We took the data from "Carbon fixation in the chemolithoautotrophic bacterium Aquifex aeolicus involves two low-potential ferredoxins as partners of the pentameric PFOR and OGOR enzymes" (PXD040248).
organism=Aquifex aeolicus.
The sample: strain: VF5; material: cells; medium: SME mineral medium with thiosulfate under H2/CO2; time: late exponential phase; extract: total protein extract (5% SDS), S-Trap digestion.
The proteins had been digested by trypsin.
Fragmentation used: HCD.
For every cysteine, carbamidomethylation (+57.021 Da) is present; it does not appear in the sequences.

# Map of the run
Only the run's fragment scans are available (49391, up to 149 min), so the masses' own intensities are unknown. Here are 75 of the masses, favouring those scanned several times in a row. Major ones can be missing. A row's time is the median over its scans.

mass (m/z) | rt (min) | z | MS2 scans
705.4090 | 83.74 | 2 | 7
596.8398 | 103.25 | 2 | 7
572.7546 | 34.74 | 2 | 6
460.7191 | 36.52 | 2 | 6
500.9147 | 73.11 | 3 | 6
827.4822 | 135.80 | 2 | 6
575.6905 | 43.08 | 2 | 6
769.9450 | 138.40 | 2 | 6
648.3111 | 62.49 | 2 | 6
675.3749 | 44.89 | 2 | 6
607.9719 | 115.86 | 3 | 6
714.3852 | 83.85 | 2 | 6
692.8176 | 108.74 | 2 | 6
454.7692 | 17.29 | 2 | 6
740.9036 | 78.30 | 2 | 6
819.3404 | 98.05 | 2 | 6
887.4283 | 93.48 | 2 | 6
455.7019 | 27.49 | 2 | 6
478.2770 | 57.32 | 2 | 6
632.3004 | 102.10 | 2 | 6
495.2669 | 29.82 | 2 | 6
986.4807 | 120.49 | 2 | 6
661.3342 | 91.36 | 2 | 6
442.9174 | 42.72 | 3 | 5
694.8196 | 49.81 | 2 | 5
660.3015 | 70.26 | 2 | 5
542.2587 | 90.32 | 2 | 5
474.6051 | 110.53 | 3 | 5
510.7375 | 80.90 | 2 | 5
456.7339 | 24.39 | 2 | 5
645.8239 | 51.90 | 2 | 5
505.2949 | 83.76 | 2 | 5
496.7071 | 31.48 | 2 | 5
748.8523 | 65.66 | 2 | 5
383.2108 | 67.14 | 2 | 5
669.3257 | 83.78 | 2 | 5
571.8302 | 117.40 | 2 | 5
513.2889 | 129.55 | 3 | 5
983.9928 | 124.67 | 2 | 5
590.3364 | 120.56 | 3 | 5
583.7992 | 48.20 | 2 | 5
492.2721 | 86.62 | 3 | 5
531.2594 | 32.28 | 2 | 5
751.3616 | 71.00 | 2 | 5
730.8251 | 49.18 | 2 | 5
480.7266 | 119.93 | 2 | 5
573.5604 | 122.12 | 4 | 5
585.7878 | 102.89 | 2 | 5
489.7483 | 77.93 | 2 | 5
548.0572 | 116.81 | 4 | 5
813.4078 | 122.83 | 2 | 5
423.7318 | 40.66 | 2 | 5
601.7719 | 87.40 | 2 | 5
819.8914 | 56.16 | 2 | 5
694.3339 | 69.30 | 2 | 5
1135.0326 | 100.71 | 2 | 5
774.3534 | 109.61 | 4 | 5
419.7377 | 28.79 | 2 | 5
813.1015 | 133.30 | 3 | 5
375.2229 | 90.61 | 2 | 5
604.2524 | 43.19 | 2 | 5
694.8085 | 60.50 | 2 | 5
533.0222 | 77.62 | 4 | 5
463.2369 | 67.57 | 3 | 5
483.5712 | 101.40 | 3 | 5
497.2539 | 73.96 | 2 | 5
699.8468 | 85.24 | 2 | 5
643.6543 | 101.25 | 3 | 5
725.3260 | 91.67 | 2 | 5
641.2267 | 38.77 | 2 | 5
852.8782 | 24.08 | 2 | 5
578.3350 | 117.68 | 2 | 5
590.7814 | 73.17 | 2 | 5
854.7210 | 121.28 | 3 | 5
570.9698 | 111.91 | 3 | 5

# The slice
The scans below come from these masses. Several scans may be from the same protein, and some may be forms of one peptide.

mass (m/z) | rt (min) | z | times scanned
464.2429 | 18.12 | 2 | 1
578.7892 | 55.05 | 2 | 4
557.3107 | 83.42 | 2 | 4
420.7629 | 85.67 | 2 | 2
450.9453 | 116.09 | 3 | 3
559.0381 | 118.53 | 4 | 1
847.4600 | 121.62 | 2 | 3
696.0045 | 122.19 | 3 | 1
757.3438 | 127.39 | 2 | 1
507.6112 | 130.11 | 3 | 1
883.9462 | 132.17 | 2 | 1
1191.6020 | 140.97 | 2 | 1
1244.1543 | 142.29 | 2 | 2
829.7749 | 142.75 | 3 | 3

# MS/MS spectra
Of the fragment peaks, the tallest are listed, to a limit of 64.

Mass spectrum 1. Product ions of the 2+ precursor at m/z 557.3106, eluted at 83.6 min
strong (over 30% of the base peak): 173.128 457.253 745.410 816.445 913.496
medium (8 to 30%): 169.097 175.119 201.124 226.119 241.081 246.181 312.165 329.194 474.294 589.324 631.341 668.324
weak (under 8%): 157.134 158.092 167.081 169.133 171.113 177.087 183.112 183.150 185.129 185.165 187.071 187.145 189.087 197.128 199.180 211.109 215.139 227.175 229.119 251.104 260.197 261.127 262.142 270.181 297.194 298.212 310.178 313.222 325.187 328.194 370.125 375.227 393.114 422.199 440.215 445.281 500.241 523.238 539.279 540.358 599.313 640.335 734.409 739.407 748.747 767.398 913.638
Shortlist:
#1 SLPAGVDVEVK (0.99)
Protein: Small ribosomal subunit protein uS10 (rpsJ, O66430)
Fragment matches: {"internal-PA": 169.097, "a2": 173.128, "b2-18": 183.112, "b2": 201.124, "internal-VE-18": 211.109, "internal-PAG": 226.119, "internal-VE": 229.119, "y2": 246.181, "a3": 270.181, "internal-PAGV": 325.187, "y3": 375.227, "internal-PAGVD": 440.215, "y9^2+": 457.253, "y4": 474.294, "y5": 589.324, "b7": 640.335, "b8": 739.407, "y7": 745.410, "y8": 816.445, "y9": 913.496}

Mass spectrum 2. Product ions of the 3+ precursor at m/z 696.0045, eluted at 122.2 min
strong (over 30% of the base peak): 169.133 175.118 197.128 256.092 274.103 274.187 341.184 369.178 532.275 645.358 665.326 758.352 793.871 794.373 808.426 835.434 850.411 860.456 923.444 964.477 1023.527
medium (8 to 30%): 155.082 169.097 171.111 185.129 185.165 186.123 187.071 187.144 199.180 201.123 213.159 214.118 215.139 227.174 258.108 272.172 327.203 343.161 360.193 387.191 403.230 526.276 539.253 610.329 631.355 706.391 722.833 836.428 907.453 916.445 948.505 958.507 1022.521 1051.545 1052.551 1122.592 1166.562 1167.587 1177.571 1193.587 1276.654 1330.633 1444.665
Shortlist:
#1 GDTLLAADYDKDYIEEVR (0.99)
Protein: CN hydrolase domain-containing protein (aq_103, O66508)
Fragment matches: {"y1": 175.118, "internal-LA": 185.129, "internal-AD": 187.071, "internal-TL-28": 187.144, "internal-TL-18": 197.128, "internal-LL-28": 199.180, "internal-TL": 215.139, "internal-LL": 227.174, "b3-18": 256.092, "internal-AAD": 258.108, "b3": 274.103, "y2": 274.187, "b4-18": 369.178, "b4": 387.191, "y3": 403.230, "y8^2+": 526.276, "y4": 532.275, "y5": 645.358, "y10^2+": 665.326, "y11^2+": 722.833, "y12^2+": 758.352, "y13^2+": 793.871, "y13^2+ M+1": 794.373, "y6": 808.426, "y14^2+": 850.411, "y7": 923.444, "y8": 1051.545, "y8 M+1": 1052.551, "y9": 1166.562, "y11": 1444.665}

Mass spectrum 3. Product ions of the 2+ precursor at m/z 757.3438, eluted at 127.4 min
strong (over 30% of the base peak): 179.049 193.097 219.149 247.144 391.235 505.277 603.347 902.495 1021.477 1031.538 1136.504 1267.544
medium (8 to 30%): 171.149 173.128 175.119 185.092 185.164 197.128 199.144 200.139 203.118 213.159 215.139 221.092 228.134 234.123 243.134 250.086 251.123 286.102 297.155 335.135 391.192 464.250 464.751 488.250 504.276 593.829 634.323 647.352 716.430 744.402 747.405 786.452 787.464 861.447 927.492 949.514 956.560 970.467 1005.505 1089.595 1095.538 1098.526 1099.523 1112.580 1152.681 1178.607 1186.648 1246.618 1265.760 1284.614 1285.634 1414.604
Shortlist:
#1 VFMDCNLENPFK (0.99)
Protein: TIGR00282 family metallophosphoesterase (aq_1794, O67663)
Fragment matches: {"a2": 219.149, "b2": 247.144, "y3": 391.235, "y4-17": 488.250, "y4": 505.277, "y5": 634.323, "y6": 747.405, "y7": 861.447, "y8": 1021.477, "y9": 1136.504, "y10": 1267.544, "y11": 1414.604}
Probably co-isolated: GYNFEDAIVISER (2+), giving y1 175.119, b2 221.092, b3 335.135, y3 391.192, y4 504.276, y5 603.347, y6 716.430, y7 787.464, y8 902.495, y9 1031.538, y10 1178.607

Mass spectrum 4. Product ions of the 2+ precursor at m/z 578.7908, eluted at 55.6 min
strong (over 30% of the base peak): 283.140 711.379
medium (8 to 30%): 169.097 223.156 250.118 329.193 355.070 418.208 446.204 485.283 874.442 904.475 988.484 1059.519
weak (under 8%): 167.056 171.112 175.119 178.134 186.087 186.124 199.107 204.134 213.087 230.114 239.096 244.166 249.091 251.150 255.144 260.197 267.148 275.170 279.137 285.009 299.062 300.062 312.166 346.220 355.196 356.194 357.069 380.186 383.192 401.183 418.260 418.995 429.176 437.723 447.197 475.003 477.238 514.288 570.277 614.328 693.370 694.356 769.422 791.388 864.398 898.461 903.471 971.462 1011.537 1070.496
Shortlist:
#1 PANYPEGVPGR (0.99)
Protein: TIGR00282 family metallophosphoesterase (aq_1794, O67663)
Fragment matches: {"b2": 169.097, "y1": 175.119, "internal-AN": 186.087, "a3": 255.144, "b3": 283.140, "y3-17": 312.166, "y3": 329.193, "y7^2+": 356.194, "internal-PEGV": 383.192, "a4": 418.208, "b4-17": 429.176, "y8^2+": 437.723, "b4": 446.204, "y5": 485.283, "parent-17^2+": 570.277, "y6": 614.328, "y7-18": 693.370, "y7-17": 694.356, "y7": 711.379, "y8": 874.442, "y9-17": 971.462, "y9": 988.484, "y10": 1059.519}

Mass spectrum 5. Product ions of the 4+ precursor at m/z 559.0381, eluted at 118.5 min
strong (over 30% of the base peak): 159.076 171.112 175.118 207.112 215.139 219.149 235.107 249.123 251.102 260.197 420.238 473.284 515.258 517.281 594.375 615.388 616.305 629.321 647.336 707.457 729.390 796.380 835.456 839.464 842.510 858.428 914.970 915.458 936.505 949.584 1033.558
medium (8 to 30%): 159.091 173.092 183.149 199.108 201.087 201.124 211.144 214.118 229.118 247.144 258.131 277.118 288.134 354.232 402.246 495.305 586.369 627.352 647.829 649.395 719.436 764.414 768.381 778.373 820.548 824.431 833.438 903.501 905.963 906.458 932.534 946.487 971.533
Shortlist:
#1 ASFVYGTHTHVPTADEFILK (0.90)
Protein: TIGR00282 family metallophosphoesterase (aq_1794, O67663)
Fragment matches: {"b2": 159.076, "y2": 260.197, "b3-18": 288.134, "y9^2+": 517.281, "y5": 649.395, "y6": 764.414, "y15-18^2+": 824.431, "y15^2+": 833.438, "y7": 835.456, "y16-18^2+": 905.963, "y16-17^2+": 906.458, "y16^2+": 914.970, "y8": 936.505, "y9": 1033.558}
Probably co-isolated: RLPGAVLIELTPENR (3+), giving y1 175.118, b5 495.305, y4 515.258, b6 594.375, y5 616.305, b7 707.457, y6 729.390, y7 858.428, b9 949.584

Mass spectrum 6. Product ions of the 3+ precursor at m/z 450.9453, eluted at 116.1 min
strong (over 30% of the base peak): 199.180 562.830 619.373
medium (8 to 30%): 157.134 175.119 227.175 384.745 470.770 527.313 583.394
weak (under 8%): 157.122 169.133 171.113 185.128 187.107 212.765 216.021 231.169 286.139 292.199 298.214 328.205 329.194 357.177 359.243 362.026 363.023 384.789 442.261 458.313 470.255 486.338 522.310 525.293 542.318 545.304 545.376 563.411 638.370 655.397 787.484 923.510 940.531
Shortlist:
#1 ILAIGDIIGRPGR (0.99)
Protein: TIGR00282 family metallophosphoesterase (aq_1794, O67663)
Fragment matches: {"internal-LA-28": 157.134, "internal-IG": 171.113, "y1": 175.119, "internal-LA": 185.128, "a2": 199.180, "b2": 227.175, "internal-IGD": 286.139, "b3": 298.214, "y6^2+": 328.205, "y3": 329.194, "internal-AIGD": 357.177, "y7^2+": 384.745, "y8^2+": 442.261, "y9^2+": 470.770, "y5-17": 525.293, "y10^2+": 527.313, "y5": 542.318, "y11^2+": 562.830, "y12^2+": 619.373, "y6-17": 638.370, "y6": 655.397, "y9-17": 923.510, "y9": 940.531}

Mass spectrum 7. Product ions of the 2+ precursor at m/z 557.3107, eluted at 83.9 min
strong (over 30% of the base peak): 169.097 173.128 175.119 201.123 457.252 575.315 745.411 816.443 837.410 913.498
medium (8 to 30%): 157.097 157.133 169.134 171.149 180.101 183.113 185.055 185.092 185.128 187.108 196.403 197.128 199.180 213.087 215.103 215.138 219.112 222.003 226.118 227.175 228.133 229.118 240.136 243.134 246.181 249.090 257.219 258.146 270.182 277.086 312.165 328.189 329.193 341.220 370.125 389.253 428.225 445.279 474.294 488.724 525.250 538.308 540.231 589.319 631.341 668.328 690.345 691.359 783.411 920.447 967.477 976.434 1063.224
Same precursor as scan 1 and at about the same time. Shared peaks include scan 1's b2, y2, y4, y5, y7, y8, y9 and y9^2+.
Shortlist:
#1 SLPAGVDVEVK (0.99)
Protein: Small ribosomal subunit protein uS10 (rpsJ, O66430)
Fragment matches: {"a2": 173.128, "b2-18": 183.113, "b2": 201.123, "internal-PAG": 226.118, "internal-AGV": 228.133, "y2": 246.181, "a3": 270.182, "internal-VEV": 328.189, "y9^2+": 457.252, "y4": 474.294, "y5": 589.319, "y7": 745.411, "y8": 816.443, "y9": 913.498}

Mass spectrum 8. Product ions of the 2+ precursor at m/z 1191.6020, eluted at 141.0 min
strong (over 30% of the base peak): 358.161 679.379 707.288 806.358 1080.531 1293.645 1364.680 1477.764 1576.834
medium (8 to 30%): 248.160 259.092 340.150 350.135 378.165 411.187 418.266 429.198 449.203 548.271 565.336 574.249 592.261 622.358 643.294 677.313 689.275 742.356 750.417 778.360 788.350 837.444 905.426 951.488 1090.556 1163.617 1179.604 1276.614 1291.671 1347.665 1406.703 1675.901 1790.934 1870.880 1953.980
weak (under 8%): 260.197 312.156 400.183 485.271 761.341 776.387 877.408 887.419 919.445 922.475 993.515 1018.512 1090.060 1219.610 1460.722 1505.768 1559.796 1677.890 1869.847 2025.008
Shortlist:
#1 EEVAYDVVIANVENSAGGFGITK (0.90)
Protein: TIGR00282 family metallophosphoesterase (aq_1794, O67663)
Fragment matches: {"y2": 248.160, "b2": 259.092, "b3-18": 340.150, "internal-AYD": 350.135, "b3": 358.161, "internal-YDV": 378.165, "b4-18": 411.187, "y4": 418.266, "b4": 429.198, "internal-VAYD": 449.203, "y5": 565.336, "b5-18": 574.249, "b5": 592.261, "y6": 622.358, "y7": 679.379, "b6-18": 689.275, "b6": 707.288, "y8": 750.417, "a7": 778.360, "b7-18": 788.350, "b7": 806.358, "y9": 837.444, "b8-18": 887.419, "b8": 905.426, "y10": 951.488, "b9": 1018.512, "y11": 1080.531, "y12": 1179.604, "y13-17": 1276.614, "y13": 1293.645, "y14-17": 1347.665, "y14": 1364.680, "y15": 1477.764, "y16-17": 1559.796, "y16": 1576.834, "y17": 1675.901, "y18": 1790.934, "y19": 1953.980}

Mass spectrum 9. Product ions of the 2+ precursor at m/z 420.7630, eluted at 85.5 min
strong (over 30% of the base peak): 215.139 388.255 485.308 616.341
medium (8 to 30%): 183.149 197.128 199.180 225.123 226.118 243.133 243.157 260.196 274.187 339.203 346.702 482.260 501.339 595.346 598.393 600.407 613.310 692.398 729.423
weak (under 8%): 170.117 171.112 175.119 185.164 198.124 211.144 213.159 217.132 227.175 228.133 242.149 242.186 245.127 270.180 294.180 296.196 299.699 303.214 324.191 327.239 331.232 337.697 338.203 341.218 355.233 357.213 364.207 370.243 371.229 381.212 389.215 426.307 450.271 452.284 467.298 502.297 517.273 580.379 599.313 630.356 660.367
Shortlist:
#1 ELLPQLK (0.95)
Protein: TIGR00282 family metallophosphoesterase (aq_1794, O67663)
Fragment matches: {"a2": 215.139, "b2-18": 225.123, "y2-18": 242.186, "b2": 243.133, "y4^2+": 243.157, "y2": 260.196, "y5^2+": 299.699, "internal-LPQ": 339.203, "y3-18": 370.243, "y3-17": 371.229, "y3": 388.255, "internal-LLPQ": 452.284, "y4-18": 467.298, "y4": 485.308, "y5": 598.393}

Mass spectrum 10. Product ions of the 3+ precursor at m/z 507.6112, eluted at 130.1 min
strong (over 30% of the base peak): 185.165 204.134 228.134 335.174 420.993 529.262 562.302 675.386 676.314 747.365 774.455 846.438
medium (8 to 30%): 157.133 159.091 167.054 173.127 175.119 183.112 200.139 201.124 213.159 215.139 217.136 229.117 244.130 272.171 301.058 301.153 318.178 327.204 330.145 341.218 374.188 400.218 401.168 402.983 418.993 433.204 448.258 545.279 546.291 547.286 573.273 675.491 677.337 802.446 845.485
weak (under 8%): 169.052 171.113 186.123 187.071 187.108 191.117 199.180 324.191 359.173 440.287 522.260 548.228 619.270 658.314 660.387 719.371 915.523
Shortlist:
#1 KN(deam)GVEFAVINLMGK (0.95)
Protein: TIGR00282 family metallophosphoesterase (aq_1794, O67663)
Fragment matches: {"internal-AV": 171.113, "internal-VI-28": 185.165, "y2-18": 186.123, "y2-17": 187.108, "internal-IN-28": 200.139, "internal-VE-28": 201.124, "y2": 204.134, "internal-VI": 213.159, "internal-IN": 228.134, "internal-VE": 229.117, "b2": 244.130, "b3": 301.153, "internal-VIN": 327.204, "y3": 335.174, "internal-INL": 341.218, "internal-NLM": 359.173, "b7^2+": 374.188, "b4": 400.218, "internal-N(deam)GVE": 401.168, "internal-VINL": 440.287, "y4": 448.258, "b5": 529.262, "y5-17": 545.279, "y5": 562.302, "b6-18": 658.314, "y6": 675.386, "a7": 719.371, "b7": 747.365, "y7": 774.455, "y8": 845.485, "b8": 846.438}

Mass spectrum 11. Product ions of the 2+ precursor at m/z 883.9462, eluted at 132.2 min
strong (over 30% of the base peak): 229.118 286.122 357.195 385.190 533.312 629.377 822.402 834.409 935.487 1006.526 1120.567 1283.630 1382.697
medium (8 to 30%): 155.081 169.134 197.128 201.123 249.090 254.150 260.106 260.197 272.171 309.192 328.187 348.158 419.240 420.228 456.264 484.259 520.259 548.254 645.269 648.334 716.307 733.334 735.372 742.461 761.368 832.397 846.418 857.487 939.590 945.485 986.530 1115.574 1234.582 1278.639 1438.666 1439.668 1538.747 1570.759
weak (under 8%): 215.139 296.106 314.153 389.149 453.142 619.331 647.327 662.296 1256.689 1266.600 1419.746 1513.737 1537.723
Shortlist:
#1 VPGMVYNAISSDLCLK (0.99)
Protein: Signal peptidase I (lepB, O67088)
Fragment matches: {"internal-PG": 155.081, "a2": 169.134, "b2": 197.128, "internal-IS": 201.123, "internal-DL": 229.118, "b3": 254.150, "y2": 260.197, "internal-PGM": 286.122, "a4": 357.195, "b4": 385.190, "internal-DLC": 389.149, "y3": 420.228, "a5": 456.264, "b5": 484.259, "y4": 533.312, "internal-PGMVY": 548.254, "a6": 619.331, "b6": 647.327, "y5": 648.334, "internal-PGMVYN": 662.296, "y6": 735.372, "b7": 761.368, "y7": 822.402, "b8": 832.397, "y15^2+": 834.409, "y8": 935.487, "b9": 945.485, "y9": 1006.526, "y10": 1120.567, "b12": 1234.582, "y11-17": 1266.600, "y11": 1283.630, "y12": 1382.697, "y13": 1513.737, "y14": 1570.759}

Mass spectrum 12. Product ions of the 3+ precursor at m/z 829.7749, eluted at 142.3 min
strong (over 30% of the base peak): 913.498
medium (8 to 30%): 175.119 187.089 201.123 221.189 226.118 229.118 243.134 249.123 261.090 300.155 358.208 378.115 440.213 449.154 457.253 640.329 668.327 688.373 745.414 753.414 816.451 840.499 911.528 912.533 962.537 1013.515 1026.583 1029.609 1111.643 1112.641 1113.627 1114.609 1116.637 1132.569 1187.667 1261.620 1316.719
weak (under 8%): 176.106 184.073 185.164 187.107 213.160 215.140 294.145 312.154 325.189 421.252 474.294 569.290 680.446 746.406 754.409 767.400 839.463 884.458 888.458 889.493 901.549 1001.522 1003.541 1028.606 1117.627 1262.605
Relative to scan 7, the neutral mass is about 1373.70 Da heavier. Recurring here: scan 7's y4, y7, y8, y9 and y9^2+.
Shortlist:
#1 FTPQTIEALMEISLPAGVDVEVK (0.99)
Protein: Small ribosomal subunit protein uS10 (rpsJ, O66430)
Fragment matches: {"internal-PAG": 226.118, "b2": 249.123, "internal-PAGV": 325.189, "internal-PAGVD": 440.213, "y9^2+": 457.253, "y4": 474.294, "internal-PQTIEA": 640.329, "b6": 688.373, "y7": 745.414, "y8": 816.451, "b8": 888.458, "y9": 913.498, "b9": 1001.522, "y10": 1026.583, "y11": 1113.627, "b10": 1132.569, "b11": 1261.620}

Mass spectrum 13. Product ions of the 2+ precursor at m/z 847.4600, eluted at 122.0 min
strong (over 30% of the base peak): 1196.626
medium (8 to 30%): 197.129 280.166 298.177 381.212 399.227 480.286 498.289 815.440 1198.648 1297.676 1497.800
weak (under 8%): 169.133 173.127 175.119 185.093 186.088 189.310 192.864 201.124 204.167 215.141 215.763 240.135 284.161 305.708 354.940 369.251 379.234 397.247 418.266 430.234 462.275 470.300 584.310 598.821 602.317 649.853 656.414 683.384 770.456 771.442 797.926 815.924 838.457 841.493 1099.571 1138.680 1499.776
Shortlist:
#1 VPSLTPEEANPLTAVR (0.99)
Protein: Signal peptidase I (lepB, O67088)
Fragment matches: {"a2": 169.133, "internal-SL-28": 173.127, "y1": 175.119, "internal-PS": 185.093, "internal-AN": 186.088, "b2": 197.129, "internal-SL": 201.124, "internal-LT": 215.141, "internal-PSL-18": 280.166, "b3": 284.161, "internal-PSL": 298.177, "a4": 369.251, "b4-18": 379.234, "b4": 397.247, "internal-PSLT": 399.227, "a5": 470.300, "b5-18": 480.286, "b5": 498.289, "y11^2+": 598.821, "y6": 656.414, "y7": 770.456, "y15^2+": 797.926, "parent-18^2+": 838.457, "y8": 841.493, "y10": 1099.571, "y11": 1196.626, "y12": 1297.676, "y14": 1497.800}

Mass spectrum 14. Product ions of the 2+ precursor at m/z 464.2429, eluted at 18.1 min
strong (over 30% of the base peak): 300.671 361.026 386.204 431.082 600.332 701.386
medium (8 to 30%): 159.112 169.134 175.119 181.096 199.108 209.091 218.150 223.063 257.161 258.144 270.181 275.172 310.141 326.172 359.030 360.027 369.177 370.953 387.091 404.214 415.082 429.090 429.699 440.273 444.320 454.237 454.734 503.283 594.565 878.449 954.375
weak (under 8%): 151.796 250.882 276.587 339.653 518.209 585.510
Shortlist: no peptide assigned

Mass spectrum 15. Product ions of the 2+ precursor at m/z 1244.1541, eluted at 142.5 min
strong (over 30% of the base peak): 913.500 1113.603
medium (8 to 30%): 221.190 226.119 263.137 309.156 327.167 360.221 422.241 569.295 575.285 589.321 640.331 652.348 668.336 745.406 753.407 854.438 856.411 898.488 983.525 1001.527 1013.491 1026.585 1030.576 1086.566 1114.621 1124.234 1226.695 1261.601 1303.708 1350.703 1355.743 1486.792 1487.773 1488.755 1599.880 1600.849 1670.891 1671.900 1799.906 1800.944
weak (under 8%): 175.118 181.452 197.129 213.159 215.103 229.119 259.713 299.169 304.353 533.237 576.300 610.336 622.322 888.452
The same neutral mass as scan 12, at another charge and at about the same time. The peaks in common include that scan's b8, b9, b11, y7, y9, y10 and y11.
Shortlist:
#1 FTPQTIEALMEISLPAGVDVEVK (0.99)
Protein: Small ribosomal subunit protein uS10 (rpsJ, O66430)
Fragment matches: {"internal-VD": 215.103, "internal-PQ": 226.119, "internal-VE": 229.119, "internal-TPQ-18": 309.156, "internal-TPQ": 327.167, "internal-PQTIE": 569.295, "b5": 575.285, "y5": 589.321, "internal-PQTIEA": 640.331, "y7": 745.406, "b8": 888.452, "y9": 913.500, "b9-18": 983.525, "b9": 1001.527, "y10": 1026.585, "y11": 1113.603, "y12": 1226.695, "b11": 1261.601, "y13": 1355.743, "y14": 1486.792, "y15": 1599.880, "y16": 1670.891, "y16 M+1": 1671.900, "b17": 1799.906}

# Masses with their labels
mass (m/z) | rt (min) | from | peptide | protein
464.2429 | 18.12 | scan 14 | not assigned | -
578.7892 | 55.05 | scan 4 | PANYPEGVPGR | TIGR00282 family metallophosphoesterase (O67663)
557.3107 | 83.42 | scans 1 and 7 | SLPAGVDVEVK | rpsJ
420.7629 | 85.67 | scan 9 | ELLPQLK | TIGR00282 family metallophosphoesterase (O67663)
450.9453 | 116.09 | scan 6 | ILAIGDIIGRPGR | TIGR00282 family metallophosphoesterase (O67663)
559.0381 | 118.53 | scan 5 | ASFVYGTHTHVPTADEFILK | TIGR00282 family metallophosphoesterase (O67663)
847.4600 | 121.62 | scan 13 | VPSLTPEEANPLTAVR | lepB
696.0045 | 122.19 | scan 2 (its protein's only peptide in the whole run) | GDTLLAADYDKDYIEEVR | CN hydrolase domain-containing protein (O66508) (rests on one peptide)
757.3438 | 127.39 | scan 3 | VFMDCNLENPFK | TIGR00282 family metallophosphoesterase (O67663)
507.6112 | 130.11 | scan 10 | KN(deam)GVEFAVINLMGK | TIGR00282 family metallophosphoesterase (O67663)
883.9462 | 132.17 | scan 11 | VPGMVYNAISSDLCLK | lepB
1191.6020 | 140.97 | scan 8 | EEVAYDVVIANVENSAGGFGITK | TIGR00282 family metallophosphoesterase (O67663)
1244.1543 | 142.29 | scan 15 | FTPQTIEALMEISLPAGVDVEVK | rpsJ
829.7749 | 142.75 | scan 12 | FTPQTIEALMEISLPAGVDVEVK | rpsJ

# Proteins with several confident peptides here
- Scans 1, 7, 12 and 15: 2 peptides of Small ribosomal subunit protein uS10 (rpsJ, O66430). These scans cover residues 79-101 of its 104 residues.
- Scans 3, 4, 5, 6, 8, 9 and 10: 7 peptides of TIGR00282 family metallophosphoesterase (aq_1794, O67663). These scans cover residues 3-15, 20-49, 88-98, 105-130 and 169-188 of its 260 residues.
- Scans 11 and 13: 2 peptides of Signal peptidase I (lepB, O67088). These scans cover residues 151-166 and 220-235 of its 256 residues.